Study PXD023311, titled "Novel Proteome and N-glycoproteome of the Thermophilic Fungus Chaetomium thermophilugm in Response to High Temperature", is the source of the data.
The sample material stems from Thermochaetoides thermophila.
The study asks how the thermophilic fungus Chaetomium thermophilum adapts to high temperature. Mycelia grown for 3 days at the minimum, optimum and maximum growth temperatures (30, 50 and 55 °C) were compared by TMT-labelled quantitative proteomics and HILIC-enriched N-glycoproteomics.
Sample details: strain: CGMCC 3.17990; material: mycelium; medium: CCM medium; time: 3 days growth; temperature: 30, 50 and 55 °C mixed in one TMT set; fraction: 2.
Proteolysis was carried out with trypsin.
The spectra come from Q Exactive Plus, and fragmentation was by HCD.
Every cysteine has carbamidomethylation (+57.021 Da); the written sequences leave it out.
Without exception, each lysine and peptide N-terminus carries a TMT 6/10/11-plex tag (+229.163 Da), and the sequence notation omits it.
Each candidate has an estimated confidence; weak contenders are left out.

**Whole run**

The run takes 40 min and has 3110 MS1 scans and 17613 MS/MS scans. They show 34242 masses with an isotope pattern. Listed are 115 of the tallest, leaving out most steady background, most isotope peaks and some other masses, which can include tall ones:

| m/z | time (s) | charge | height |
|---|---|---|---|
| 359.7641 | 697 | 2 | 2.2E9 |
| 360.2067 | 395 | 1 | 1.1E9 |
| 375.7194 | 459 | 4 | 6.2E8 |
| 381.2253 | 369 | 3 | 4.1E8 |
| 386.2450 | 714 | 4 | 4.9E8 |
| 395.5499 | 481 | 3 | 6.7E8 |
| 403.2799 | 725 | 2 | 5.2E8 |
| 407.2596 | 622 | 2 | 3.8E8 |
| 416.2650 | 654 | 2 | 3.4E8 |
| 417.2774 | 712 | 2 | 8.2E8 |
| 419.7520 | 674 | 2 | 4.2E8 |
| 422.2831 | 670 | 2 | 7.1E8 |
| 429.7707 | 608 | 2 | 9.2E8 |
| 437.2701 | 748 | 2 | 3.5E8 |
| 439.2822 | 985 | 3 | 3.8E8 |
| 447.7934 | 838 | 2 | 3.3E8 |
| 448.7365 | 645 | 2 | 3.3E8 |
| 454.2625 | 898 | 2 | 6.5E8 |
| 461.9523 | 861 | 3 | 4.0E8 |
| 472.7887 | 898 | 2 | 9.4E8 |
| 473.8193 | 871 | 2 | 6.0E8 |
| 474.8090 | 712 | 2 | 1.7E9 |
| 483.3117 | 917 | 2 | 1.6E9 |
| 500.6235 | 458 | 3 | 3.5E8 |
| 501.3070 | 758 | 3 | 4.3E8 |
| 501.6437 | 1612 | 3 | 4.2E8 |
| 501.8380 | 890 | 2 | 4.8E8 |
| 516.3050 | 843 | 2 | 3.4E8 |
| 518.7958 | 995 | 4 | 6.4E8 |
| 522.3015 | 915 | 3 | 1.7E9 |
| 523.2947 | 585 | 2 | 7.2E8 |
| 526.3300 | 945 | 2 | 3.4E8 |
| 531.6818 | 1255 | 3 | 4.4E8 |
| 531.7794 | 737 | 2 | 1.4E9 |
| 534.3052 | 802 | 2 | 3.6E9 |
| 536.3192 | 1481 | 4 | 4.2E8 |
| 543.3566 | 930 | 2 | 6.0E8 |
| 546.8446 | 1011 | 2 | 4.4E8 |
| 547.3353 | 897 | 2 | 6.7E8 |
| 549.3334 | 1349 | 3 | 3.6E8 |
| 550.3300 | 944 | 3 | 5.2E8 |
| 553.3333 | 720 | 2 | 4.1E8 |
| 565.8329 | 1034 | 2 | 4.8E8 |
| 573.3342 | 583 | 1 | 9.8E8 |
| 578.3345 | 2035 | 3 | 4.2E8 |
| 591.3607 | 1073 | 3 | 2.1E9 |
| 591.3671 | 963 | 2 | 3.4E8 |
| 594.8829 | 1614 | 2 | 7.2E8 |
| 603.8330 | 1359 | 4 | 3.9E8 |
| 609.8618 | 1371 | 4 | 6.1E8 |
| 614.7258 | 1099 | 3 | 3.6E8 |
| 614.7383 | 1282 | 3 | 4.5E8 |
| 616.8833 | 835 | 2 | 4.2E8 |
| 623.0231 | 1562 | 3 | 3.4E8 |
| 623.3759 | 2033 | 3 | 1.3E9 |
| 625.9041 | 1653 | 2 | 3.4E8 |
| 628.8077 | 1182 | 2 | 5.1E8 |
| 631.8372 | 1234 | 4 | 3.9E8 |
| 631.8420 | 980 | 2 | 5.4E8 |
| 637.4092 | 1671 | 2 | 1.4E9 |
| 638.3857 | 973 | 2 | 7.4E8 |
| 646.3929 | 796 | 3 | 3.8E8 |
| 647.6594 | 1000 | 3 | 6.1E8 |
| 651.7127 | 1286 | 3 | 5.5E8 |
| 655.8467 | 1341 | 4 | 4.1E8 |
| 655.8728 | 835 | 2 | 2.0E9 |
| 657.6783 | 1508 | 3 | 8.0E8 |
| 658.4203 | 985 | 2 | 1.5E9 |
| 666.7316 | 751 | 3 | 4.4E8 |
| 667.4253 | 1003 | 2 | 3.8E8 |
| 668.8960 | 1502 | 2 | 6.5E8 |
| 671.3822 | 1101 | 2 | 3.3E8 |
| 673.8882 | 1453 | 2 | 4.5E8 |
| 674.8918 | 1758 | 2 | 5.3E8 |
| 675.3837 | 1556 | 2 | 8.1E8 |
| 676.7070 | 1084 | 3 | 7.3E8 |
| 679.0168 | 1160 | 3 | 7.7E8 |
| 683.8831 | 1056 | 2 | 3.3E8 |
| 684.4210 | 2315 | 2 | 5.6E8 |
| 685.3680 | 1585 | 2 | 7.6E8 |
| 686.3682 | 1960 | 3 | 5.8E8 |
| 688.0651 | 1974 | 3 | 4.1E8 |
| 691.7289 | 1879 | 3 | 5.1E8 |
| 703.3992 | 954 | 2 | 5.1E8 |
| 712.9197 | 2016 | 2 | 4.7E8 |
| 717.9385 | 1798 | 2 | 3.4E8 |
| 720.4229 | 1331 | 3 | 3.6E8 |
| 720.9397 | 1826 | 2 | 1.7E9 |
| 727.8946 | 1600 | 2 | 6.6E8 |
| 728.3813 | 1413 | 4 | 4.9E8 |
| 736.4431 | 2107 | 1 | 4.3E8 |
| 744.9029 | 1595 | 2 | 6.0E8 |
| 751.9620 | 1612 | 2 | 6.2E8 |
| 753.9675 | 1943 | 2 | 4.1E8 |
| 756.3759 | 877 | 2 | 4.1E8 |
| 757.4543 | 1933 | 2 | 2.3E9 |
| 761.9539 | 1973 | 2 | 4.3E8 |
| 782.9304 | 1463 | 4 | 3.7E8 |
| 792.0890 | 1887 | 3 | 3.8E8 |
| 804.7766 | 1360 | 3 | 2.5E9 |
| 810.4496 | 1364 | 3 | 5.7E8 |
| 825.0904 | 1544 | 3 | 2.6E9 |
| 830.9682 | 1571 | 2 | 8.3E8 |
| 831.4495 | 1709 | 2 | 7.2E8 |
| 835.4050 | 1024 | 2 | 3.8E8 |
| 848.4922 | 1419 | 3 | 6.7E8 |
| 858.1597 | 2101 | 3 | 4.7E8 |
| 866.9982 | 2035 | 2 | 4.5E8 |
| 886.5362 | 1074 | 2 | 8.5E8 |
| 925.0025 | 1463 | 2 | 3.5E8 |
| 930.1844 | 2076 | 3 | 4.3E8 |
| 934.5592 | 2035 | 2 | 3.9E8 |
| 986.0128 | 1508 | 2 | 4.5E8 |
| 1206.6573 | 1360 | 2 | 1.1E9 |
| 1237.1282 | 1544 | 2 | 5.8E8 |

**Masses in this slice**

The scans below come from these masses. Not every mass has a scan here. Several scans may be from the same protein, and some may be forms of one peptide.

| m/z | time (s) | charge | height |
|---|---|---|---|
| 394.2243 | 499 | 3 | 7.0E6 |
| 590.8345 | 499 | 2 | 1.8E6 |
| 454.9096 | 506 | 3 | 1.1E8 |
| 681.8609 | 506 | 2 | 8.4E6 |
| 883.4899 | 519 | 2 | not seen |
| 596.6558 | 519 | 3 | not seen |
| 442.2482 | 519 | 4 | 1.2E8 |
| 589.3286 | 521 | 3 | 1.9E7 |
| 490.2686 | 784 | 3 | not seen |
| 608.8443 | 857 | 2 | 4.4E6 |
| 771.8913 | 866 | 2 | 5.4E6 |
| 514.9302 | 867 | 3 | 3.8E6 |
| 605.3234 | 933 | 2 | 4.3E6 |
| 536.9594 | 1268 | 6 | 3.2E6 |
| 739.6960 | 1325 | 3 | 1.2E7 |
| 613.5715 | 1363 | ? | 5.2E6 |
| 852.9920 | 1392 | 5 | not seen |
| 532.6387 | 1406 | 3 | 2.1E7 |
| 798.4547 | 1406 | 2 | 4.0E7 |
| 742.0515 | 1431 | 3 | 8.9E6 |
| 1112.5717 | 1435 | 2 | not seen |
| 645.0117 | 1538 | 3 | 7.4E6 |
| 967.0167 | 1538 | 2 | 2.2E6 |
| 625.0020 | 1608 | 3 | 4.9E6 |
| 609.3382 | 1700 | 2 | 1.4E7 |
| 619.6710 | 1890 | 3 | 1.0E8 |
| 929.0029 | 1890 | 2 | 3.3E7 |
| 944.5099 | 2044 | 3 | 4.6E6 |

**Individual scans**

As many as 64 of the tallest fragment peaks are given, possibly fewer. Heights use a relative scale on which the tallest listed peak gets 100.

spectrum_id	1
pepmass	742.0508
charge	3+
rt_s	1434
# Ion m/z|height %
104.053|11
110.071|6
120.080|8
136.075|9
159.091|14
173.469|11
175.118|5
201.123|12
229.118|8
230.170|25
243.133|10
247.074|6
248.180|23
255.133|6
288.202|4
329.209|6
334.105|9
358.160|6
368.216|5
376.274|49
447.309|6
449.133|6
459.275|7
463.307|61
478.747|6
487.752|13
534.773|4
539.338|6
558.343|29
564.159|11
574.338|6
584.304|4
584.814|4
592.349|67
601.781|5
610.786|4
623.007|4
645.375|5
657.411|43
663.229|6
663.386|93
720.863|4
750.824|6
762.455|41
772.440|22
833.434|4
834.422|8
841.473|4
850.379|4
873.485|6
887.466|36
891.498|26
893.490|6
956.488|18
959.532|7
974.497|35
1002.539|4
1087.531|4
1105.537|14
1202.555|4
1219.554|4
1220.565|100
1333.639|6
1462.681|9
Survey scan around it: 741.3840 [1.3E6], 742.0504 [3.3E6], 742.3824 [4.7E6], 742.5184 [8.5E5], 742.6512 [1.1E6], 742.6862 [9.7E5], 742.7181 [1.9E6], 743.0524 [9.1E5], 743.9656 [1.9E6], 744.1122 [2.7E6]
Ion assignments: 376.274 -> y1 +K, 463.307 -> y2 +S, 592.349 -> y3 +E, 663.386 -> y4 +A, 762.455 -> y5 +V, 891.498 -> y6 +E, 459.275 -> b2 +TQ, 558.343 -> b3 +V, 657.411 -> b4 +V, 772.440 -> b5 +D, 887.466 -> b6 +D, 974.497 -> b7 +S, 1105.537 -> b8 +M, 1220.565 -> b9 +D, 1333.639 -> b10 +I, 1462.681 -> b11 +E, 574.338 -> y3-H2O, 645.375 -> y4-H2O, 873.485 -> y6-H2O, 956.488 -> b7-H2O, 1087.531 -> b8-H2O, 1202.555 -> b9-H2O, 201.123 -> internal DI-CO, 229.118 -> internal DI, 243.133 -> internal IE, 247.074 -> internal MD, 334.105 -> internal DSM, 358.160 -> internal DIE, 449.133 -> internal DDSM, 104.053 -> M immonium, 230.170 -> whole tag
Peptide call: TQVVDDSMDIEVAESK
Posterior probability: 99%
Competing matches: none
From: type I protein arginine methyltransferase (CTHT_0052770, G0SDS0, Chaetomium thermophilum)

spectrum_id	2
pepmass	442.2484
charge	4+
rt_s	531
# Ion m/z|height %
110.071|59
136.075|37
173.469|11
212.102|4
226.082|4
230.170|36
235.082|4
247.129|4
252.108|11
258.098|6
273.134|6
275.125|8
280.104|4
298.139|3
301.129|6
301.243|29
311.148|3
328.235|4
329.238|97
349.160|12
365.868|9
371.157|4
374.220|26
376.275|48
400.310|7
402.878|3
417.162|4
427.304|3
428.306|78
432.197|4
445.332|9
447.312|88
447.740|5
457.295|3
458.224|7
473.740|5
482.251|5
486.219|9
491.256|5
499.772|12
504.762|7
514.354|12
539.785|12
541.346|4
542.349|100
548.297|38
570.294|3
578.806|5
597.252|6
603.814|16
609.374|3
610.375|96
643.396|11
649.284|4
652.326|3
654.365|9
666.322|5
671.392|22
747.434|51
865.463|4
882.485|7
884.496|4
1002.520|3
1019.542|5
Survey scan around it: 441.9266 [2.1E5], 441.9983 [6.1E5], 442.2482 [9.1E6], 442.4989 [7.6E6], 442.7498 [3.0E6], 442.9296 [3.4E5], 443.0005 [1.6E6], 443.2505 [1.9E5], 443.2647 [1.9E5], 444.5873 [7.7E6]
Ion assignments: 376.275 -> y1 +K, 447.312 -> y2 +A, 610.375 -> y3 +Y, 747.434 -> y4 +H, 374.220 -> y4 2+, 884.496 -> y5 +H, 499.772 -> y6 2+ +N, 548.297 -> y7 2+ +P, 365.868 -> y7 3+, 329.238 -> b1 +V, 428.306 -> b2 +V, 542.349 -> b3 +N, 671.392 -> b4 +E, 882.485 -> b6 +PN, 1019.542 -> b7 +H, 578.806 -> b8 2+ +H, 491.256 -> y6-NH3 2+, 539.785 -> y7-NH3 2+, 603.814 -> y8-H2O 2+, 654.365 -> b4-NH3, 865.463 -> b6-NH3, 1002.520 -> b7-NH3, 570.294 -> b8-NH3 2+, 301.243 -> a1, 400.310 -> a2, 514.354 -> a3, 643.396 -> a4, 212.102 -> internal PN, 247.129 -> internal HH-CO, 252.108 -> internal NH, 273.134 -> internal HY-CO, 275.125 -> internal HH, 301.129 -> internal HY, 349.160 -> internal PNH, 486.219 -> internal PNHH, 649.284 -> internal PNHHY, 110.071 -> H immonium, 136.075 -> Y immonium, 230.170 -> whole tag
Peptide call: VVNEPNHHYAK
Posterior probability: 99%
Competing matches: none
From: L-glutamate gamma-semialdehyde dehydrogenase (CTHT_0060010, G0SEX2, Chaetomium thermophilum)

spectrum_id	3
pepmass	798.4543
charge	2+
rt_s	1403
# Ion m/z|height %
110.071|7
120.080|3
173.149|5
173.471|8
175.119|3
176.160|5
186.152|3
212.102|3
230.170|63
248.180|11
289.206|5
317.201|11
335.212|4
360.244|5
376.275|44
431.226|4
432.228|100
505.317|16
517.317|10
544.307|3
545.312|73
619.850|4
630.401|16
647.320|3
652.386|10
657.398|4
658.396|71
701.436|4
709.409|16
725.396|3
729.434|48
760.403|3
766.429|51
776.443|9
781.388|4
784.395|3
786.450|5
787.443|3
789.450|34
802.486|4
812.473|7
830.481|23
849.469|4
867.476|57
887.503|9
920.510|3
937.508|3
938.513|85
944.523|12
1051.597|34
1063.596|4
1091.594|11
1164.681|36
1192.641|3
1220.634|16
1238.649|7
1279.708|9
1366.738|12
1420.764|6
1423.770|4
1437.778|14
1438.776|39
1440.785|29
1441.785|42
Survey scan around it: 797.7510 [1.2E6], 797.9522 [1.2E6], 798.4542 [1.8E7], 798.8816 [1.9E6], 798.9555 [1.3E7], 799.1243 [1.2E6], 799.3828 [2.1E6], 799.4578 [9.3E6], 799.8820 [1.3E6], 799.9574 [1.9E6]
Ion assignments: 376.275 -> y1 +K, 505.317 -> y2 +E, 652.386 -> y3 +F, 709.409 -> y4 +G, 766.429 -> y5 +G, 867.476 -> y6 +T, 938.513 -> y7 +A, 1051.597 -> y8 +I, 1164.681 -> y9 +L, 1279.708 -> y10 +D, 317.201 -> b1 +S, 432.228 -> b2 +D, 545.312 -> b3 +L, 658.396 -> b4 +I, 729.434 -> b5 +A, 830.481 -> b6 +T, 887.503 -> b7 +G, 944.523 -> b8 +G, 1091.594 -> b9 +F, 1220.634 -> b10 +E, 849.469 -> y6-H2O, 920.510 -> y7-H2O, 812.473 -> b6-H2O, 289.206 -> a1, 517.317 -> a3, 630.401 -> a4, 701.436 -> a5, 802.486 -> a6, 1063.596 -> a9, 1192.641 -> a10, 789.450 -> precursor-H2O 2+, 120.080 -> F immonium, 230.170 -> whole tag
Peptide call: SDLIATGGFEK
Posterior probability: 99%
Competing matches: none
From: Serine-threonine kinase receptor-associated protein (CTHT_0004040, G0RZS7, Chaetomium thermophilum)

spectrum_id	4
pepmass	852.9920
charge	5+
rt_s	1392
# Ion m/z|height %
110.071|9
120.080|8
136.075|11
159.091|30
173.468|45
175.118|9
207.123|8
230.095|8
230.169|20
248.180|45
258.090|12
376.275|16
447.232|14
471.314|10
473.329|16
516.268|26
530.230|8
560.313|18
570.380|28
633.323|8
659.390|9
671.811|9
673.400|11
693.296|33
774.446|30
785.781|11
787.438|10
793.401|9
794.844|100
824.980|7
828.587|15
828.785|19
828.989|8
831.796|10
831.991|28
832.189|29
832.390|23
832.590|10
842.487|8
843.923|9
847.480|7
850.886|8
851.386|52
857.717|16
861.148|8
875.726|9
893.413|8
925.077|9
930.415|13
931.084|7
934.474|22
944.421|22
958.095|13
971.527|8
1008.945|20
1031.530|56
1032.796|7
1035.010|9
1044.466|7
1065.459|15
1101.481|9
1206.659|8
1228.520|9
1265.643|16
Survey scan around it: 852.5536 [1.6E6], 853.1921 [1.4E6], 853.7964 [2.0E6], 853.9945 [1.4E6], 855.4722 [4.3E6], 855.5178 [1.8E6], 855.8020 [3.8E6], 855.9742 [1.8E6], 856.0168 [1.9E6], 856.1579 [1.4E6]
Ion assignments: no ion series assigned
Peptide call: unassigned

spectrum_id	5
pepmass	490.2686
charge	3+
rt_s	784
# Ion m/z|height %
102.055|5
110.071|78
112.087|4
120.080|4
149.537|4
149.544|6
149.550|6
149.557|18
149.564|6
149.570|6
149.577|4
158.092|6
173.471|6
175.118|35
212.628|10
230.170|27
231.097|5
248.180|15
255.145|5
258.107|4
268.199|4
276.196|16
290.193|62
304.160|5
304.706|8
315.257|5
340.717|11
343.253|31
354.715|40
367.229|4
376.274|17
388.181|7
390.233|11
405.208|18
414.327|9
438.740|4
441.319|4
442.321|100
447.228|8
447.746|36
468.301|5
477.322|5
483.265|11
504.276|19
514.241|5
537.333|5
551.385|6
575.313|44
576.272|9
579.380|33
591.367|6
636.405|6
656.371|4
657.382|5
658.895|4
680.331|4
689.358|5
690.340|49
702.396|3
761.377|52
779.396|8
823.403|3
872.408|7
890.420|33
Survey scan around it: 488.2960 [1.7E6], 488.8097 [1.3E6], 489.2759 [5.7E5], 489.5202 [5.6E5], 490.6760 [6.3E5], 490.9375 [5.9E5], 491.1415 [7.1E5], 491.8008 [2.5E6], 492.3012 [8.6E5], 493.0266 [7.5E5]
Ion assignments: 175.118 -> y1 +R, 304.160 -> y2 +E, 405.208 -> y3 +T, 504.276 -> y4 +V, 575.313 -> y5 +A, 690.340 -> y6 +D, 761.377 -> y7 +A, 890.420 -> y8 +E, 514.241 -> y9 2+ +H, 343.253 -> b1 +L, 442.321 -> b2 +V, 579.380 -> b3 +H, 290.193 -> b3 2+, 354.715 -> b4 2+ +E, 390.233 -> b5 2+ +A, 447.746 -> b6 2+ +D, 483.265 -> b7 2+ +A, 158.092 -> y1-NH3, 388.181 -> y3-NH3, 872.408 -> y8-H2O, 438.740 -> b6-H2O 2+, 315.257 -> a1, 414.327 -> a2, 551.385 -> a3, 231.097 -> internal TE, 258.107 -> internal ADA, 102.055 -> E immonium, 110.071 -> H immonium, 112.087 -> R-NH3 immonium, 230.170 -> whole tag
Peptide call: LVHEADAVTER
Posterior probability: 99%
Competing matches: none
From: Acyltransferase-like protein (CTHT_0031150, G0S4J1, Chaetomium thermophilum)

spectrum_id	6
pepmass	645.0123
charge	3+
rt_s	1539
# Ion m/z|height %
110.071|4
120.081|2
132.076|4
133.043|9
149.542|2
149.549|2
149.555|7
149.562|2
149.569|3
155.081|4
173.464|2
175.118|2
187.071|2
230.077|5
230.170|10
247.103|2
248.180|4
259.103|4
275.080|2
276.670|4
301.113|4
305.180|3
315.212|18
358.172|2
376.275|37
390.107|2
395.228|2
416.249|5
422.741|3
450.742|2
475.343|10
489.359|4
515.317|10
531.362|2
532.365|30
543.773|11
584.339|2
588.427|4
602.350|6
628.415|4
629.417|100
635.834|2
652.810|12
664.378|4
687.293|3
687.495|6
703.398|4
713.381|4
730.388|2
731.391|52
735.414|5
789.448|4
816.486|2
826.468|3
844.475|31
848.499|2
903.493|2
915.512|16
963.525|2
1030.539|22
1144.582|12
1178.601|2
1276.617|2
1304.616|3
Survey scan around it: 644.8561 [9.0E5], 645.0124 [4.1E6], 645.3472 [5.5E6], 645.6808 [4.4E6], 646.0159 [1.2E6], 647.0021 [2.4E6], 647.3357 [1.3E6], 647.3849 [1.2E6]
Ion assignments: 376.275 -> y1 +K, 475.343 -> y2 +V, 532.365 -> y3 +G, 629.417 -> y4 +P, 315.212 -> y4 2+, 789.448 -> y5 +C, 395.228 -> y5 2+, 903.493 -> y6 +N, 416.249 -> b1 +W, 515.317 -> b2 +V, 602.350 -> b3 +S, 731.391 -> b4 +E, 844.475 -> b5 +I, 915.512 -> b6 +A, 1030.539 -> b7 +D, 1144.582 -> b8 +N, 1304.616 -> b9 +C, 584.339 -> b3-H2O, 713.381 -> b4-H2O, 826.468 -> b5-H2O, 703.398 -> a4, 1276.617 -> a9, 155.081 -> internal PG, 187.071 -> internal AD, 230.077 -> internal DN, 275.080 -> internal NC, 301.113 -> internal ADN, 390.107 -> internal DNC, 133.043 -> C(cam) immonium, 230.170 -> whole tag
Peptide call: WVSEIADNCPGVK
Posterior probability: 99%
Competing matches: none
From: GTP-binding protein RHO3 (CTHT_0001180, G0RZ01, Chaetomium thermophilum)

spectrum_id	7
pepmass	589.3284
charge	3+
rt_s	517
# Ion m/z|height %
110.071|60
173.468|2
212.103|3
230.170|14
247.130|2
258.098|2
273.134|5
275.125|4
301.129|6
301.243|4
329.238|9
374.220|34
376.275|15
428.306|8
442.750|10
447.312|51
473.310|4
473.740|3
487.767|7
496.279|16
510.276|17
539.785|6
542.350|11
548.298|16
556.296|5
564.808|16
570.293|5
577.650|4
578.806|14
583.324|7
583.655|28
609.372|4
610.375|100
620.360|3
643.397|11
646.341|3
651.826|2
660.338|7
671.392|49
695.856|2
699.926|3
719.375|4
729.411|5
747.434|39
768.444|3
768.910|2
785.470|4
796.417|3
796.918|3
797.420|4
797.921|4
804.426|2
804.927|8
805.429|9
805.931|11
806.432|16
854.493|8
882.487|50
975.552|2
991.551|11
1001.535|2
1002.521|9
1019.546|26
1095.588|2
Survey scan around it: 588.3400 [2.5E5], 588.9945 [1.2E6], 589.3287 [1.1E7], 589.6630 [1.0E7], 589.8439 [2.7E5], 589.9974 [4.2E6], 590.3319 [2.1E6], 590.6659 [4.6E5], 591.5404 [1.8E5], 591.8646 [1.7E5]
The same neutral mass as scan 2, in a different charge state and at about the same time. Shared peaks include that scan's b7, b8 2+, y1, y2, y3, y4, y4 2+ and y7 2+.
Ion assignments: 376.275 -> y1 +K, 447.312 -> y2 +A, 610.375 -> y3 +Y, 747.434 -> y4 +H, 374.220 -> y4 2+, 442.750 -> y5 2+ +H, 1095.588 -> y7 +PN, 548.298 -> y7 2+, 719.375 -> y10 2+ +VNE, 329.238 -> b1 +V, 428.306 -> b2 +V, 542.350 -> b3 +N, 671.392 -> b4 +E, 768.444 -> b5 +P, 882.487 -> b6 +N, 1019.546 -> b7 +H, 510.276 -> b7 2+, 578.806 -> b8 2+ +H, 660.338 -> b9 2+ +Y, 695.856 -> b10 2+ +A, 539.785 -> y7-NH3 2+, 1001.535 -> b7-H2O, 1002.521 -> b7-NH3, 570.293 -> b8-NH3 2+, 651.826 -> b9-NH3 2+, 301.243 -> a1, 643.397 -> a4, 854.493 -> a6, 991.551 -> a7, 583.324 -> precursor-H2O 3+, 583.655 -> precursor-NH3 3+, 212.103 -> internal PN, 247.130 -> internal HH-CO, 273.134 -> internal HY-CO, 275.125 -> internal HH, 301.129 -> internal HY, 110.071 -> H immonium, 230.170 -> whole tag
Peptide call: VVNEPNHHYAK
Posterior probability: 99%
Competing matches: none
From: L-glutamate gamma-semialdehyde dehydrogenase (CTHT_0060010, G0SEX2, Chaetomium thermophilum)

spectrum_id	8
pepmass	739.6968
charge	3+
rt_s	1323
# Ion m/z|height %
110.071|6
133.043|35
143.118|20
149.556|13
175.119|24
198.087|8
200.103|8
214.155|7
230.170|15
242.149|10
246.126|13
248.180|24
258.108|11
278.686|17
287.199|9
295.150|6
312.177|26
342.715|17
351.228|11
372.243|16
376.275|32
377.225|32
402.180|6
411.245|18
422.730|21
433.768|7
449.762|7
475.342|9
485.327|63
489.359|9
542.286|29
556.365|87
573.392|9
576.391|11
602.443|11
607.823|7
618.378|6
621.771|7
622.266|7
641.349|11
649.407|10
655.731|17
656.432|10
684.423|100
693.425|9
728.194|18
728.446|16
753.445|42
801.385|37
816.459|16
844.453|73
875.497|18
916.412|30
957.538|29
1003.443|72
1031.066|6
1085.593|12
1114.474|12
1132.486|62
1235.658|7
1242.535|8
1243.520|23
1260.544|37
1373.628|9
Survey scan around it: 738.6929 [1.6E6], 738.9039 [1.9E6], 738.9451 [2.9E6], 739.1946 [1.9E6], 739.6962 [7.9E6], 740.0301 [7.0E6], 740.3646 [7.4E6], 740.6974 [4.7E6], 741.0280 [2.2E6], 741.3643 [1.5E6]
Ion assignments: 175.119 -> y1 +R, 312.177 -> y2 +H, 411.245 -> y3 +V, 542.286 -> y4 +M, 641.349 -> y5 +V, 801.385 -> y6 +C, 916.412 -> y7 +D, 1003.443 -> y8 +S, 1132.486 -> y9 +E, 1260.544 -> y10 +Q, 1373.628 -> y11 +L, 372.243 -> b2 +AA, 485.327 -> b3 +L, 556.365 -> b4 +A, 684.423 -> b5 +Q, 844.453 -> b6 +C, 957.538 -> b7 +L, 1085.593 -> b8 +Q, 295.150 -> y2-NH3, 1114.474 -> y9-H2O, 1242.535 -> y10-H2O, 1243.520 -> y10-NH3, 621.771 -> y10-H2O 2+, 622.266 -> y10-NH3 2+, 656.432 -> a5, 816.459 -> a6, 200.103 -> internal AQ, 214.155 -> internal LQ-CO, 242.149 -> internal LQ, 258.108 -> internal QE, 402.180 -> internal QCL, 110.071 -> H immonium, 133.043 -> C(cam) immonium, 230.170 -> whole tag
Peptide call: AALAQCLQESDCVMVHR
Posterior probability: 99%
Competing matches: none
From: Cytochrome c oxidase assembly protein (CTHT_0013400, G0S1F4, Chaetomium thermophilum)

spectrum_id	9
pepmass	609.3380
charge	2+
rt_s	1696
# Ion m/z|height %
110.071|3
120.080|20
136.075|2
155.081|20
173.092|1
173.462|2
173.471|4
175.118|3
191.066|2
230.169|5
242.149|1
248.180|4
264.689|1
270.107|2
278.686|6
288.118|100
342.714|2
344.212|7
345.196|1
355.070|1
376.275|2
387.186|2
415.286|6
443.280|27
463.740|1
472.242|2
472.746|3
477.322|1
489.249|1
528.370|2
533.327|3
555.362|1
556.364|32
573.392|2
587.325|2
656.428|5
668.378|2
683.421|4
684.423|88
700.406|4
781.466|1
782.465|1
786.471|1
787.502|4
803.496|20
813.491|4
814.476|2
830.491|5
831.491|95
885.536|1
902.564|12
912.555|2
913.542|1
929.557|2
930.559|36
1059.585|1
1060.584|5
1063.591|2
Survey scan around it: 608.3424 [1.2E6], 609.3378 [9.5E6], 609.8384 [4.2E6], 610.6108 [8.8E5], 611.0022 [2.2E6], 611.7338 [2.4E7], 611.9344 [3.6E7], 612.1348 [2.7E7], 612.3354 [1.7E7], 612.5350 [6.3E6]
Ion assignments: 191.066 -> y2 +GD, 288.118 -> y3 +P, 387.186 -> y4 +V, 344.212 -> b1 +N, 443.280 -> b2 +V, 556.364 -> b3 +I, 684.423 -> b4 +Q, 831.491 -> b5 +F, 930.559 -> b6 +V, 270.107 -> y3-H2O, 912.555 -> b6-H2O, 415.286 -> a2, 528.370 -> a3, 656.428 -> a4, 803.496 -> a5, 902.564 -> a6, 155.081 -> internal PG, 242.149 -> internal IQ, 120.080 -> F immonium, 230.169 -> whole tag
Peptide call: NVIQFVPGD
Posterior probability: 99%
Competing matches: none
From: L-glutamate gamma-semialdehyde dehydrogenase (CTHT_0060010, G0SEX2, Chaetomium thermophilum)

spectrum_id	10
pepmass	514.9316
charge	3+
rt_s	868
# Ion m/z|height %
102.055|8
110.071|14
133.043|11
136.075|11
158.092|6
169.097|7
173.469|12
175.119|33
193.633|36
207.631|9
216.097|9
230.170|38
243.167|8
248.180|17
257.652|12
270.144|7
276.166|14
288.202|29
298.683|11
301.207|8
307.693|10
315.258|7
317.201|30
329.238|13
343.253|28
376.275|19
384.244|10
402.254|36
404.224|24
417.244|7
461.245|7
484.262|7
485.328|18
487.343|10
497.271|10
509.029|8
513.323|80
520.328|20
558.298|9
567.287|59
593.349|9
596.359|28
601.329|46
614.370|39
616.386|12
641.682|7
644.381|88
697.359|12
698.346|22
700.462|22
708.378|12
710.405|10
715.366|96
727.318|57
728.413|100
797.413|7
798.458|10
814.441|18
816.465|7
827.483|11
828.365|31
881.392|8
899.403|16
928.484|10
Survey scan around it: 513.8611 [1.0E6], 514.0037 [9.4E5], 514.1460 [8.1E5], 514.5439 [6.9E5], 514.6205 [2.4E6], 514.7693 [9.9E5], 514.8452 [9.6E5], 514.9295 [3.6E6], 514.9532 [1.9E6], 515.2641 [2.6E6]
Ion assignments: 175.119 -> y1 +R, 276.166 -> y2 +T, 404.224 -> y3 +Q, 567.287 -> y4 +Y, 727.318 -> y5 +C, 828.365 -> y6 +T, 899.403 -> y7 +A, 301.207 -> b1 +A, 402.254 -> b2 +T, 644.381 -> b4 +LE, 816.465 -> b6 +AT, 158.092 -> y1-NH3, 881.392 -> y7-H2O, 384.244 -> b2-H2O, 798.458 -> b6-H2O, 487.343 -> a3, 616.386 -> a4, 102.055 -> E immonium, 133.043 -> C(cam) immonium, 136.075 -> Y immonium, 230.170 -> whole tag
Peptide call: ATLEATCYQTR
Posterior probability: 99%
Competing matches: none
From: glycerol kinase (CTHT_0042250, G0SAG9, Chaetomium thermophilum)

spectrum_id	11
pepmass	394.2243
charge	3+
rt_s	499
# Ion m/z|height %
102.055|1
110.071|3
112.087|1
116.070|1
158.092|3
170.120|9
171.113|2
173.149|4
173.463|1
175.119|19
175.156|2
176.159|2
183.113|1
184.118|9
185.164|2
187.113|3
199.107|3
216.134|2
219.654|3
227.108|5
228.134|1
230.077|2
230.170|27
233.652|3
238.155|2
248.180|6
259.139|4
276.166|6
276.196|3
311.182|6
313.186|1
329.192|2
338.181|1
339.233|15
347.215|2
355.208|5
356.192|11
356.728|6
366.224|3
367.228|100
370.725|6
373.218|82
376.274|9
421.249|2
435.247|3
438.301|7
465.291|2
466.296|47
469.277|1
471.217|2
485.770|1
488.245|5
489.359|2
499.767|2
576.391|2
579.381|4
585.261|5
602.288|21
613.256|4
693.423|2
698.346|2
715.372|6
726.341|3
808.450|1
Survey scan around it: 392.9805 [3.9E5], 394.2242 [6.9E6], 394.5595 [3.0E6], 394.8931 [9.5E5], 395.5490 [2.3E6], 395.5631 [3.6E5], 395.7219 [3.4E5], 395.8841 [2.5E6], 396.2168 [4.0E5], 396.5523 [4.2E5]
Ion assignments: 175.119 -> y1 +R, 276.166 -> y2 +T, 373.218 -> y3 +P, 187.113 -> y3 2+, 488.245 -> y4 +D, 602.288 -> y5 +N, 715.372 -> y6 +L, 367.228 -> b1 +H, 184.118 -> b1 2+, 466.296 -> b2 +V, 233.652 -> b2 2+, 579.381 -> b3 +L, 693.423 -> b4 +N, 347.215 -> b4 2+, 808.450 -> b5 +D, 158.092 -> y1-NH3, 259.139 -> y2-NH3, 355.208 -> y3-H2O, 356.192 -> y3-NH3, 471.217 -> y4-NH3, 585.261 -> y5-NH3, 698.346 -> y6-NH3, 339.233 -> a1, 438.301 -> a2, 171.113 -> internal PT-CO, 199.107 -> internal PT, 228.134 -> internal LN, 230.077 -> internal ND, 110.071 -> H immonium, 112.087 -> R-NH3 immonium, 230.170 -> whole tag
Peptide call: HVLNDPTR
Posterior probability: 99%
Competing matches: none
From: Uncharacterized protein (CTHT_0012200, G0S135, Chaetomium thermophilum)

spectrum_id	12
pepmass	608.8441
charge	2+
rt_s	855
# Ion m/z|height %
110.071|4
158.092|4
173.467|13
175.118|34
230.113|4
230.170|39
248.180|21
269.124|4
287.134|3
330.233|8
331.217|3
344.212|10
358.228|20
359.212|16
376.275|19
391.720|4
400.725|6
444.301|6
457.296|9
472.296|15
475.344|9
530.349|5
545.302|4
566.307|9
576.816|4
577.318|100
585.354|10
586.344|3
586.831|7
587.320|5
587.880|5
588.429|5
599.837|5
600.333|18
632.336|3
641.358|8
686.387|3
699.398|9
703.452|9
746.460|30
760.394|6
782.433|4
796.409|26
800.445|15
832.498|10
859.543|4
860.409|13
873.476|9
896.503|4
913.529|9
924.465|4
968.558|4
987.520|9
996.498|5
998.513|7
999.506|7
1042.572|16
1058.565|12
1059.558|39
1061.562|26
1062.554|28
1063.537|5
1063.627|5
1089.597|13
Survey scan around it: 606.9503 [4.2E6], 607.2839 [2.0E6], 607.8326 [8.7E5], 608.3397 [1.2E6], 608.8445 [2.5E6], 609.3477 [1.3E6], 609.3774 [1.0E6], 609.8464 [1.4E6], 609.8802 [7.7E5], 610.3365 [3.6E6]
Ion assignments: 175.118 -> y1 +R, 632.336 -> y5, 760.394 -> y6 +Q, 873.476 -> y7 +L, 344.212 -> b1 +N, 457.296 -> b2 +L, 585.354 -> b3 +Q, 699.398 -> b4 +N, 800.445 -> b5 +T, 913.529 -> b6 +L, 1042.572 -> b7 +E, 158.092 -> y1-NH3, 287.134 -> y2-NH3, 782.433 -> b5-H2O, 896.503 -> b6-NH3, 599.837 -> precursor-H2O 2+, 600.333 -> precursor-NH3 2+, 230.170 -> whole tag
Peptide call: NLQNTLER
Posterior probability: 99%
Competing matches: none
From: Acyltransferase-like protein (CTHT_0031150, G0S4J1, Chaetomium thermophilum)

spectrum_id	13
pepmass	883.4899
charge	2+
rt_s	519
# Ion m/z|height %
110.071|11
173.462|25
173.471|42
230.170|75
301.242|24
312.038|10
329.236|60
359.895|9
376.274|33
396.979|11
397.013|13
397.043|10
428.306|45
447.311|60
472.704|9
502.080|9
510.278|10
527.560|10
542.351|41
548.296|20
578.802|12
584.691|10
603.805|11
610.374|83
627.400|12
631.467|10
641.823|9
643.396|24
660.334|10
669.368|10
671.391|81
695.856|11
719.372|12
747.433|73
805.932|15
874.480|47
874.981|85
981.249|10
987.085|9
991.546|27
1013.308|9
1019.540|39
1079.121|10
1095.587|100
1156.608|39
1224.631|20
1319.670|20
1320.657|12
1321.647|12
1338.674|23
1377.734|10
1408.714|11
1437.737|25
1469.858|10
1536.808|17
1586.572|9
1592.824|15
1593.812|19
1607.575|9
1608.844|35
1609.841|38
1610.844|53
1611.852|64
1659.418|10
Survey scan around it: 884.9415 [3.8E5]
Same neutral mass as scan 2, at another charge and at about the same time. Recurring here: that scan's b4, b7, b8 2+, y1, y2, y3, y4 and y7 2+.
Ion assignments: 376.274 -> y1 +K, 447.311 -> y2 +A, 610.374 -> y3 +Y, 747.433 -> y4 +H, 1095.587 -> y7 +PNH, 548.296 -> y7 2+, 1224.631 -> y8 +E, 1338.674 -> y9 +N, 1437.737 -> y10 +V, 719.372 -> y10 2+, 329.236 -> b1 +V, 428.306 -> b2 +V, 542.351 -> b3 +N, 671.391 -> b4 +E, 1019.540 -> b7 +PNH, 510.278 -> b7 2+, 1156.608 -> b8 +H, 578.802 -> b8 2+, 1319.670 -> b9 +Y, 660.334 -> b9 2+, 695.856 -> b10 2+ +A, 603.805 -> y8-H2O 2+, 1320.657 -> y9-H2O, 1321.647 -> y9-NH3, 301.242 -> a1, 643.396 -> a4, 991.546 -> a7, 874.480 -> precursor-H2O 2+, 874.981 -> precursor-NH3 2+, 110.071 -> H immonium, 230.170 -> whole tag
Peptide call: VVNEPNHHYAK
Posterior probability: 99%
Competing matches: none
From: L-glutamate gamma-semialdehyde dehydrogenase (CTHT_0060010, G0SEX2, Chaetomium thermophilum)

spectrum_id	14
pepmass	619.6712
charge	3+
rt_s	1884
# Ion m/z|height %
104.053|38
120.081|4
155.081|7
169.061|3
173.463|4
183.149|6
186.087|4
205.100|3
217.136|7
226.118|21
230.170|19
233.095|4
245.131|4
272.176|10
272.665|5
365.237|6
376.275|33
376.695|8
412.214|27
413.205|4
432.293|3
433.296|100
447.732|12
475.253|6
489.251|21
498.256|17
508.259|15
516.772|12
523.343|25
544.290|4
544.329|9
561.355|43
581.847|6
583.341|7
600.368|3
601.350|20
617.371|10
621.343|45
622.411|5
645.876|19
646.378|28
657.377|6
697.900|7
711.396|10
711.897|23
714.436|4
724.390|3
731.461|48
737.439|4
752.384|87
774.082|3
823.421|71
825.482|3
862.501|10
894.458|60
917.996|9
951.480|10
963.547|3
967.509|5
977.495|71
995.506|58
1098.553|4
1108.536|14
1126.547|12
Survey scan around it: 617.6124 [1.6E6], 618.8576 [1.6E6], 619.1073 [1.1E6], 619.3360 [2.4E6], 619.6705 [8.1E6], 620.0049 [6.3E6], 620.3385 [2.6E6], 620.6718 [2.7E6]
Ion assignments: 376.275 -> y1 +K, 433.296 -> y2 +G, 561.355 -> y3 +Q, 731.461 -> y5 +LG, 862.501 -> y6 +M, 963.547 -> y7 +T, 508.259 -> b2 +YD, 621.343 -> b3 +L, 752.384 -> b4 +M, 823.421 -> b5 +A, 894.458 -> b6 +A, 995.506 -> b7 +T, 1126.547 -> b8 +M, 544.329 -> y3-NH3, 272.665 -> y3-NH3 2+, 600.368 -> y4-H2O, 601.350 -> y4-NH3, 714.436 -> y5-NH3, 977.495 -> b7-H2O, 1108.536 -> b8-H2O, 365.237 -> a1, 724.390 -> a4, 967.509 -> a7, 1098.553 -> a8, 186.087 -> internal GQ, 205.100 -> internal TM-CO, 217.136 -> internal LM-CO, 233.095 -> internal TM, 245.131 -> internal LM, 104.053 -> M immonium, 230.170 -> whole tag
Peptide call: YDLMAATMLGQGK
Posterior probability: 99%
Competing matches: none
From: L-glutamate gamma-semialdehyde dehydrogenase (CTHT_0060010, G0SEX2, Chaetomium thermophilum)

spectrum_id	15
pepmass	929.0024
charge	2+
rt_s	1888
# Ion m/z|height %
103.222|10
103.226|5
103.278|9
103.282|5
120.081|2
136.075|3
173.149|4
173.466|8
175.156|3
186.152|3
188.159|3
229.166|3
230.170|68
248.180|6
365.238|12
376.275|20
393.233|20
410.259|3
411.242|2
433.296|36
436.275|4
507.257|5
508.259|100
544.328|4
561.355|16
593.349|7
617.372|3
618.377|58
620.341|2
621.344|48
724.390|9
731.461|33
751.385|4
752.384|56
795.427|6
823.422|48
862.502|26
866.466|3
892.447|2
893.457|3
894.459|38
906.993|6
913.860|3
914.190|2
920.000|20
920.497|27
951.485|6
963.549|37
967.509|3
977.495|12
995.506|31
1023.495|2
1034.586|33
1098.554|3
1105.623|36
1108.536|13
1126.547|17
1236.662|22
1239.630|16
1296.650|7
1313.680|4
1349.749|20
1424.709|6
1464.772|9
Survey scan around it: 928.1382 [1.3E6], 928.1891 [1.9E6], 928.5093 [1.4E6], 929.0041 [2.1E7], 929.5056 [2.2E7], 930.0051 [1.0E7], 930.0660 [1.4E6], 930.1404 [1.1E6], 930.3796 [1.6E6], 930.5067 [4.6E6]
Same neutral mass as scan 14, in a different charge state and at about the same time. Recurring here: that scan's b7, b8, y1, y2, y3, y5, y6 and y7.
Ion assignments: 376.275 -> y1 +K, 433.296 -> y2 +G, 561.355 -> y3 +Q, 618.377 -> y4 +G, 731.461 -> y5 +L, 862.502 -> y6 +M, 963.549 -> y7 +T, 1034.586 -> y8 +A, 1105.623 -> y9 +A, 1236.662 -> y10 +M, 1349.749 -> y11 +L, 1464.772 -> y12 +D, 393.233 -> b1 +Y, 508.259 -> b2 +D, 621.344 -> b3 +L, 752.384 -> b4 +M, 823.422 -> b5 +A, 894.459 -> b6 +A, 995.506 -> b7 +T, 1126.547 -> b8 +M, 1239.630 -> b9 +L, 1296.650 -> b10 +G, 1424.709 -> b11 +Q, 544.328 -> y3-NH3, 977.495 -> b7-H2O, 1108.536 -> b8-H2O, 365.238 -> a1, 593.349 -> a3, 724.390 -> a4, 795.427 -> a5, 866.466 -> a6, 967.509 -> a7, 1098.554 -> a8, 920.000 -> precursor-H2O 2+, 920.497 -> precursor-NH3 2+, 136.075 -> Y immonium, 230.170 -> whole tag
Peptide call: YDLMAATMLGQGK
Posterior probability: 99%
Competing matches: none
From: L-glutamate gamma-semialdehyde dehydrogenase (CTHT_0060010, G0SEX2, Chaetomium thermophilum)

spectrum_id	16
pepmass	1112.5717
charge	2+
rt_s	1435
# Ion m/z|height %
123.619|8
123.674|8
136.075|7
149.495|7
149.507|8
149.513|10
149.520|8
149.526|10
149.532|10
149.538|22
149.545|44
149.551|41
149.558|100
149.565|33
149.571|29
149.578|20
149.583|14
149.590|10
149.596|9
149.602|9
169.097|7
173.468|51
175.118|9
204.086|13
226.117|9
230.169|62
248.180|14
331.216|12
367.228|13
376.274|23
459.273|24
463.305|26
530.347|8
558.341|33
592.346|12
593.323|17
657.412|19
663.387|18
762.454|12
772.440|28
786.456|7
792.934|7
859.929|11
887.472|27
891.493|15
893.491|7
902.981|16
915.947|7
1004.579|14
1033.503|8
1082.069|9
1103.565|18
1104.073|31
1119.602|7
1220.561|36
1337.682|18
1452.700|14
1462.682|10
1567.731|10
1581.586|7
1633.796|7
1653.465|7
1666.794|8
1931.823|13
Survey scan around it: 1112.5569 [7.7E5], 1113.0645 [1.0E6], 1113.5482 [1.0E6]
Same neutral mass as scan 1, in a different charge state and at about the same time. Recurring here: scan 1's b9, b11, y1, y2, y3, y4, y5 and y6.
Ion assignments: 376.274 -> y1 +K, 463.305 -> y2 +S, 592.346 -> y3 +E, 663.387 -> y4 +A, 762.454 -> y5 +V, 891.493 -> y6 +E, 1004.579 -> y7 +I, 1119.602 -> y8 +D, 1337.682 -> y10 +SM, 1452.700 -> y11 +D, 1567.731 -> y12 +D, 1666.794 -> y13 +V, 331.216 -> b1 +T, 459.273 -> b2 +Q, 558.341 -> b3 +V, 657.412 -> b4 +V, 772.440 -> b5 +D, 887.472 -> b6 +D, 1220.561 -> b9 +SMD, 1462.682 -> b11 +IE, 530.347 -> a3, 1103.565 -> precursor-H2O 2+, 230.169 -> whole tag, 1104.073 -> precursor-H2O 2+ M+1
Peptide call: TQVVDDSMDIEVAESK
Posterior probability: 99%
Competing matches: none
From: type I protein arginine methyltransferase (CTHT_0052770, G0SDS0, Chaetomium thermophilum)

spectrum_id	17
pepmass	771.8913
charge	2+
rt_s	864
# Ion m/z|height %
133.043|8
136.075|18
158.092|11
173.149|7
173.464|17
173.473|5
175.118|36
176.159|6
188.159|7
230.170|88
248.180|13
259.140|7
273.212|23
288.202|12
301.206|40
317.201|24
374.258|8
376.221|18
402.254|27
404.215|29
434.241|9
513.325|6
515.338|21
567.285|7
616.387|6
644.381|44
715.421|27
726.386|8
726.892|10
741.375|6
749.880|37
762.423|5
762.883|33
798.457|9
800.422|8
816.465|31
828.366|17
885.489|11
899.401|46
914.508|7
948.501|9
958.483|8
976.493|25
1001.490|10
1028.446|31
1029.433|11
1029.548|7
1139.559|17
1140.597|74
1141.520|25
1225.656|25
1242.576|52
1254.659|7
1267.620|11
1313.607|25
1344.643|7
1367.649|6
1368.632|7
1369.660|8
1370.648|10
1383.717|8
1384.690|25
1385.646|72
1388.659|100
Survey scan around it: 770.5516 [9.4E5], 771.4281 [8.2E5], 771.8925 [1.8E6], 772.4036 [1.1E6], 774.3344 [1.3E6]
The same neutral mass as scan 10, at another charge and at about the same time. The peaks in common include scan 10's b1, b2, b4, b6, y1, y4, y6 and y7.
Ion assignments: 175.118 -> y1 +R, 567.285 -> y4 +YQT, 828.366 -> y6 +TC, 899.401 -> y7 +A, 1028.446 -> y8 +E, 1141.520 -> y9 +L, 1242.576 -> y10 +T, 301.206 -> b1 +A, 402.254 -> b2 +T, 515.338 -> b3 +L, 644.381 -> b4 +E, 715.421 -> b5 +A, 816.465 -> b6 +T, 976.493 -> b7 +C, 1139.559 -> b8 +Y, 1267.620 -> b9 +Q, 158.092 -> y1-NH3, 259.140 -> y2-NH3, 798.457 -> b6-H2O, 958.483 -> b7-H2O, 273.212 -> a1, 374.258 -> a2, 616.387 -> a4, 948.501 -> a7, 762.883 -> precursor-H2O 2+, 133.043 -> C(cam) immonium, 136.075 -> Y immonium, 230.170 -> whole tag
Peptide call: ATLEATCYQTR
Posterior probability: 99%
Competing matches: none
From: glycerol kinase (CTHT_0042250, G0SAG9, Chaetomium thermophilum)

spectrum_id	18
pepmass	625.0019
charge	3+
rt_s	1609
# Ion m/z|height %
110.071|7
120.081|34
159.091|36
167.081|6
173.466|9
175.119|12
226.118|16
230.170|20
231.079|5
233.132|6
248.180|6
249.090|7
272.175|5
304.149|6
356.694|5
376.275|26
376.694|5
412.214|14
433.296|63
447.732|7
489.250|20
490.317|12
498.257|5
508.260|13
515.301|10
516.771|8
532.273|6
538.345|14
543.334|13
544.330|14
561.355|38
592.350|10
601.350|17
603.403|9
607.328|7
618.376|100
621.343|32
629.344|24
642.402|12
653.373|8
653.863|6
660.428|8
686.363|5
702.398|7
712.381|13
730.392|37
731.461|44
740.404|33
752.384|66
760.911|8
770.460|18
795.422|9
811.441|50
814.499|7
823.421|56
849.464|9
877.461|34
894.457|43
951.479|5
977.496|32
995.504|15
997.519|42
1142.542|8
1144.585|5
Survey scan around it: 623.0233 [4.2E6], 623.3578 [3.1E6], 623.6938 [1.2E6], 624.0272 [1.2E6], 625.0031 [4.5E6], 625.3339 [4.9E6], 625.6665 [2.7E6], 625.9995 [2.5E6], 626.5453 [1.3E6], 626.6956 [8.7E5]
Compared with scan 14, the neutral mass is about 15.99 Da heavier. The peaks in common include that scan's b4, b5, b6, b7, y1, y2, y3 and y5. Moved by the same mass: scan 14's b8 to 1142.542.
Ion assignments: 376.275 -> y1 +K, 433.296 -> y2 +G, 561.355 -> y3 +Q, 618.376 -> y4 +G, 731.461 -> y5 +L, 508.260 -> b2 +YD, 621.343 -> b3 +L, 752.384 -> b4 +M, 823.421 -> b5 +A, 894.457 -> b6 +A, 995.504 -> b7 +T, 1142.542 -> b8 +M[Oxidation], 544.330 -> y3-NH3, 601.350 -> y4-NH3, 814.499 -> y6-CH4SO, 977.496 -> b7-H2O, 795.422 -> a5, 231.079 -> internal TM[Oxidation]-H2O, 249.090 -> internal TM[Oxidation], 230.170 -> whole tag
Peptide call: YDLMAATM[Oxidation]LGQGK
Posterior probability: 99%
Competing matches: none
From: L-glutamate gamma-semialdehyde dehydrogenase (CTHT_0060010, G0SEX2, Chaetomium thermophilum)
Likely co-fragmented peptide: ELAVQIQQEINK, 3+, precursor 624.37. Ions: 490.317 -> y2, 543.334 -> b3, 603.403 -> y3, 642.402 -> b4, 770.460 -> b5

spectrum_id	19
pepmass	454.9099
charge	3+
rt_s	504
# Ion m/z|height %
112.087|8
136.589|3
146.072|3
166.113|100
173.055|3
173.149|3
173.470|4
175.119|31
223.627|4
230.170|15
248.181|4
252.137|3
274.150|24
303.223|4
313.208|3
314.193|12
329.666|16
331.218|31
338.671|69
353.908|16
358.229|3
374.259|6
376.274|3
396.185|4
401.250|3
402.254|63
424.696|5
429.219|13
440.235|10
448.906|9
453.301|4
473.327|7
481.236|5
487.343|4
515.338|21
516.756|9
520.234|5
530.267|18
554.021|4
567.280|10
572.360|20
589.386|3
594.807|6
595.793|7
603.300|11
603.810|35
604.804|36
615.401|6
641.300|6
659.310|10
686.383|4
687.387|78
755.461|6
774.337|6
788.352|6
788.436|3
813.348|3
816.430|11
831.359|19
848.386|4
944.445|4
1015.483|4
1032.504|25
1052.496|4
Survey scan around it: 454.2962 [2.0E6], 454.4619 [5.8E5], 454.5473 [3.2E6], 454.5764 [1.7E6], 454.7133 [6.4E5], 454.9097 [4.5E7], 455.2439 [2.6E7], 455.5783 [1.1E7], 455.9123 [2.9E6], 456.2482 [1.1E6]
Ion assignments: 175.119 -> y1 +R, 166.113 -> y2 2+ +R, 223.627 -> y3 2+ +D, 274.150 -> y4 2+ +T, 338.671 -> y5 2+ +E, 396.185 -> y6 2+ +D, 848.386 -> y7 +G, 424.696 -> y7 2+, 481.236 -> y8 2+ +L, 516.756 -> y9 2+ +A, 331.218 -> b1 +T, 402.254 -> b2 +A, 515.338 -> b3 +L, 572.360 -> b4 +G, 687.387 -> b5 +D, 816.430 -> b6 +E, 1032.504 -> b8 +TD, 594.807 -> b9 2+ +R, 313.208 -> y2-H2O, 314.193 -> y2-NH3, 429.219 -> y3-NH3, 530.267 -> y4-NH3, 659.310 -> y5-NH3, 329.666 -> y5-H2O 2+, 774.337 -> y6-NH3, 831.359 -> y7-NH3, 944.445 -> y8-NH3, 1015.483 -> y9-NH3, 303.223 -> a1, 374.259 -> a2, 487.343 -> a3, 788.436 -> a6, 448.906 -> precursor-H2O 3+, 173.055 -> internal GD, 112.087 -> R-NH3 immonium, 230.170 -> whole tag
Peptide call: TALGDETDRR
Posterior probability: 99%
Competing matches: none
From: Uncharacterized protein (CTHT_0020030, G0S382, Chaetomium thermophilum)

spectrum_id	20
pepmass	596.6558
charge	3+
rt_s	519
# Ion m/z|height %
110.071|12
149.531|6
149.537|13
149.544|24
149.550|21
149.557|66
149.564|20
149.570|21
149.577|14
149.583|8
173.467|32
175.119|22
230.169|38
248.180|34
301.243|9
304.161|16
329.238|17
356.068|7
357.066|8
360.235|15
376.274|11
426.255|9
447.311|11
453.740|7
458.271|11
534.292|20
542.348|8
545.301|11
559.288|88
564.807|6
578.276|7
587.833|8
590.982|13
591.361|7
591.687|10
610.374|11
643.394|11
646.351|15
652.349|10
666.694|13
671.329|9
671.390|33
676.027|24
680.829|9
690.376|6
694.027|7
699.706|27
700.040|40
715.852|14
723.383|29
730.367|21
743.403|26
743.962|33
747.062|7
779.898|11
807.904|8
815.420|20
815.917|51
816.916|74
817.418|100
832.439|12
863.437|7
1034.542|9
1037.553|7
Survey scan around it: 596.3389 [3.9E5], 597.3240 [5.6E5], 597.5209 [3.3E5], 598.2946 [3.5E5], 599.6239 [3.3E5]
Ion assignments: no ion series assigned
Peptide call: unknown

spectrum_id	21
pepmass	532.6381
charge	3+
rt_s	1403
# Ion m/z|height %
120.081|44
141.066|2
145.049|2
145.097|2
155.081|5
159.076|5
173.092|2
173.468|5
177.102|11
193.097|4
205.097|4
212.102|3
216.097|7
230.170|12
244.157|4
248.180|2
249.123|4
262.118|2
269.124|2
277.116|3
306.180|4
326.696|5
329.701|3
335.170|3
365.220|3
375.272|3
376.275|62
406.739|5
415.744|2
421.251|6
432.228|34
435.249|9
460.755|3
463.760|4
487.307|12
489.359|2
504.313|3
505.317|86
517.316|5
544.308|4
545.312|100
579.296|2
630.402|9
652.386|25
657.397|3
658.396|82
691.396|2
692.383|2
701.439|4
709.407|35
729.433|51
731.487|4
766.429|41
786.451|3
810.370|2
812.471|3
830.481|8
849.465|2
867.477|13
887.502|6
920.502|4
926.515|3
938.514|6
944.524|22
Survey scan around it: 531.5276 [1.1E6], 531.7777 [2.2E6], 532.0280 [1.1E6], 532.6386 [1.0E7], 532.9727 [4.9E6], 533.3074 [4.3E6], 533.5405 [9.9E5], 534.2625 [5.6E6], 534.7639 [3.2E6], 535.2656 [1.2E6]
Same neutral mass as scan 3, in a different charge state and at about the same time. Shared peaks include that scan's b8, y1, y2, y3, y4, y5, y6 and y7.
Ion assignments: 376.275 -> y1 +K, 505.317 -> y2 +E, 652.386 -> y3 +F, 326.696 -> y3 2+, 709.407 -> y4 +G, 766.429 -> y5 +G, 867.477 -> y6 +T, 938.514 -> y7 +A, 432.228 -> b2 +SD, 545.312 -> b3 +L, 658.396 -> b4 +I, 729.433 -> b5 +A, 830.481 -> b6 +T, 887.502 -> b7 +G, 944.524 -> b8 +G, 487.307 -> y2-H2O, 244.157 -> y2-H2O 2+, 691.396 -> y4-H2O, 692.383 -> y4-NH3, 849.465 -> y6-H2O, 920.502 -> y7-H2O, 460.755 -> y7-H2O 2+, 812.471 -> b6-H2O, 926.515 -> b8-H2O, 517.316 -> a3, 630.402 -> a4, 701.439 -> a5, 141.066 -> internal TG-H2O, 145.097 -> internal AT-CO, 155.081 -> internal AT-H2O, 159.076 -> internal TG, 173.092 -> internal AT, 177.102 -> internal GF-CO, 205.097 -> internal GF, 216.097 -> internal TGG, 249.123 -> internal FE-CO, 262.118 -> internal GGF, 277.116 -> internal FE, 120.081 -> F immonium, 230.170 -> whole tag
Peptide call: SDLIATGGFEK
Posterior probability: 99%
Competing matches: none
From: Serine-threonine kinase receptor-associated protein (CTHT_0004040, G0RZS7, Chaetomium thermophilum)

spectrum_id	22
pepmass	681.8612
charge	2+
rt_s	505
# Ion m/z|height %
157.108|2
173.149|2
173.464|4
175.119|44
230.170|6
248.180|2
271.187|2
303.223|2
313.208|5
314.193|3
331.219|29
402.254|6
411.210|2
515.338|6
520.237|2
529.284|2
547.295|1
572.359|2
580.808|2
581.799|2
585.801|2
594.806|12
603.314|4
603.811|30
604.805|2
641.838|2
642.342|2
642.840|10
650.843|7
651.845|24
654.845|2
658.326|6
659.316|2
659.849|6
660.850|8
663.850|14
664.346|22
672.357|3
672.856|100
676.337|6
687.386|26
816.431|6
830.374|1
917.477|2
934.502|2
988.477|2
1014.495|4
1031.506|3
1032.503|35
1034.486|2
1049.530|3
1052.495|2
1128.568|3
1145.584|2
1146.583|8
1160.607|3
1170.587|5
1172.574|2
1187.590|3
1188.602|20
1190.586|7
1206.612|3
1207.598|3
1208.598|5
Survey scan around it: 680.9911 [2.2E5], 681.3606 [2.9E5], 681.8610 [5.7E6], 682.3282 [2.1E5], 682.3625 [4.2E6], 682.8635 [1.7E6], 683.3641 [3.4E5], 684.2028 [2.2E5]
Same neutral mass as scan 19, in a different charge state and at about the same time. Recurring here: scan 19's b2, b3, b4, b5, b6, b8, b9 2+ and y1.
Ion assignments: 175.119 -> y1 +R, 547.295 -> y4 +TDR, 676.337 -> y5 +E, 331.219 -> b1 +T, 402.254 -> b2 +A, 515.338 -> b3 +L, 572.359 -> b4 +G, 687.386 -> b5 +D, 816.431 -> b6 +E, 917.477 -> b7 +T, 1032.503 -> b8 +D, 1188.602 -> b9 +R, 594.806 -> b9 2+, 157.108 -> y1-H2O, 313.208 -> y2-H2O, 314.193 -> y2-NH3, 529.284 -> y4-H2O, 658.326 -> y5-H2O, 659.316 -> y5-NH3, 830.374 -> y7-H2O, 1014.495 -> b8-H2O, 1170.587 -> b9-H2O, 585.801 -> b9-H2O 2+, 303.223 -> a1, 1160.607 -> a9, 672.856 -> precursor-H2O 2+, 230.170 -> whole tag
Peptide call: TALGDETDRR
Posterior probability: 99%
Competing matches: none
From: Uncharacterized protein (CTHT_0020030, G0S382, Chaetomium thermophilum)

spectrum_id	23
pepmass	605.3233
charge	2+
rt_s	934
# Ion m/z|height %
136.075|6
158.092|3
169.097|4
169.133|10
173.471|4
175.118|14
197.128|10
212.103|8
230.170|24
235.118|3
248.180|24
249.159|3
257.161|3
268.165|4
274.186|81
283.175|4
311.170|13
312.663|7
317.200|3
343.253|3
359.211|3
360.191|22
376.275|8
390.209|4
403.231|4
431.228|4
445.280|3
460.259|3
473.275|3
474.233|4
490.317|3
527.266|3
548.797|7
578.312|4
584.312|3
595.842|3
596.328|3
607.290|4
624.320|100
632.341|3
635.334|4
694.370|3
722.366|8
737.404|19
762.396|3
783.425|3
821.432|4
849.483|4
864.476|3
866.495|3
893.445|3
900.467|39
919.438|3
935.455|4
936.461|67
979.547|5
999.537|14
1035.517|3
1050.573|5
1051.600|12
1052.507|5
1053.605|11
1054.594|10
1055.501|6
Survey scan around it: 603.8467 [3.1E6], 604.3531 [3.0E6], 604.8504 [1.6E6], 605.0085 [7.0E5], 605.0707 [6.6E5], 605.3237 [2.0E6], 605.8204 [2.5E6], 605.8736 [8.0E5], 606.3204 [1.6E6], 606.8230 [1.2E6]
Ion assignments: 175.118 -> y1 +R, 274.186 -> y2 +V, 632.341 -> y6, 390.209 -> y7 2+ +F, 893.445 -> y8 +N, 317.200 -> b1 +S, 578.312 -> b3 +NF, 635.334 -> b4 +G, 722.366 -> b5 +S, 821.432 -> b6 +V, 936.461 -> b7 +D, 158.092 -> y1-NH3, 257.161 -> y2-NH3, 919.438 -> b7-NH3, 694.370 -> a5, 230.170 -> whole tag
Peptide call: SNFGSVDVR
Posterior probability: 99%
Competing matches: none
From: Acyltransferase-like protein (CTHT_0031150, G0S4J1, Chaetomium thermophilum)

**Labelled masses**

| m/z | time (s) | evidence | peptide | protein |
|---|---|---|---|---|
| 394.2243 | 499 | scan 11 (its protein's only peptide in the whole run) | HVLNDPTR | Uncharacterized protein (G0S135) (rests on one peptide) |
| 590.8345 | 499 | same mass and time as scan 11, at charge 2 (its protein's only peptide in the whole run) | HVLNDPTR | Uncharacterized protein (G0S135) (rests on one peptide) |
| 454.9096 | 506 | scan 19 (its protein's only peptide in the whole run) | TALGDETDRR | Uncharacterized protein (G0S382) (rests on one peptide) |
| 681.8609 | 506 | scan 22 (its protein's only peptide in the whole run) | TALGDETDRR | Uncharacterized protein (G0S382) (rests on one peptide) |
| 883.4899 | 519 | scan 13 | VVNEPNHHYAK | L-glutamate gamma-semialdehyde dehydrogenase (G0SEX2) |
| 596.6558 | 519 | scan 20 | unknown | - |
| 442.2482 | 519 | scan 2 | VVNEPNHHYAK | L-glutamate gamma-semialdehyde dehydrogenase (G0SEX2) |
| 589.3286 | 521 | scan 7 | VVNEPNHHYAK | L-glutamate gamma-semialdehyde dehydrogenase (G0SEX2) |
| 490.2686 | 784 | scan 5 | LVHEADAVTER | Acyltransferase-like protein (G0S4J1) |
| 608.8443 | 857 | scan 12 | NLQNTLER | Acyltransferase-like protein (G0S4J1) |
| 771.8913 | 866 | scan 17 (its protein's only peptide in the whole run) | ATLEATCYQTR | glycerol kinase (G0SAG9) (rests on one peptide) |
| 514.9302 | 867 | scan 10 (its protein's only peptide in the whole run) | ATLEATCYQTR | glycerol kinase (G0SAG9) (rests on one peptide) |
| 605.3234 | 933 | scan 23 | SNFGSVDVR | Acyltransferase-like protein (G0S4J1) |
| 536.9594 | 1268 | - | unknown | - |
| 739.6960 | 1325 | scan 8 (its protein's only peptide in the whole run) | AALAQCLQESDCVMVHR | Cytochrome c oxidase assembly protein (G0S1F4) (rests on one peptide) |
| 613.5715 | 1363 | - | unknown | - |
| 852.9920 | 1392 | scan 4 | unknown | - |
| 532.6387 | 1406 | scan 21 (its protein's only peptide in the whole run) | SDLIATGGFEK | Serine-threonine kinase receptor-associated protein (G0RZS7) (rests on one peptide) |
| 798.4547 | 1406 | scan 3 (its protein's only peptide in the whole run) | SDLIATGGFEK | Serine-threonine kinase receptor-associated protein (G0RZS7) (rests on one peptide) |
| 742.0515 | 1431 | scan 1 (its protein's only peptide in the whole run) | TQVVDDSMDIEVAESK | type I protein arginine methyltransferase (G0SDS0) (rests on one peptide) |
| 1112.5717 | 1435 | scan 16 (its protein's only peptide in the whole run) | TQVVDDSMDIEVAESK | type I protein arginine methyltransferase (G0SDS0) (rests on one peptide) |
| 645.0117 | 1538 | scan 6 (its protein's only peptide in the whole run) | WVSEIADNCPGVK | GTP-binding protein RHO3 (G0RZ01) (rests on one peptide) |
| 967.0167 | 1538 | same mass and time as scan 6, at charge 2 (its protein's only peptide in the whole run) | WVSEIADNCPGVK | GTP-binding protein RHO3 (G0RZ01) (rests on one peptide) |
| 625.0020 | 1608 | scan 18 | YDLMAATM[Oxidation]LGQGK | L-glutamate gamma-semialdehyde dehydrogenase (G0SEX2) |
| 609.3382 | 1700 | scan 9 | NVIQFVPGD | L-glutamate gamma-semialdehyde dehydrogenase (G0SEX2) |
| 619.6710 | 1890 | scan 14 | YDLMAATMLGQGK | L-glutamate gamma-semialdehyde dehydrogenase (G0SEX2) |
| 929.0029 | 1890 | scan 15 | YDLMAATMLGQGK | L-glutamate gamma-semialdehyde dehydrogenase (G0SEX2) |
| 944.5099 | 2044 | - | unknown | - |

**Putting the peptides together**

- Scans 2, 7, 9, 13, 14, 15 and 18: 3 peptides of L-glutamate gamma-semialdehyde dehydrogenase (CTHT_0060010, G0SEX2, Chaetomium thermophilum). These scans cover residues 13-23, 124-136 and 241-249 of its 1051 residues.
- Scans 5, 12 and 23: 3 peptides of Acyltransferase-like protein (CTHT_0031150, G0S4J1, Chaetomium thermophilum). These scans cover residues 367-375, 498-508 and 584-591 of its 833 residues.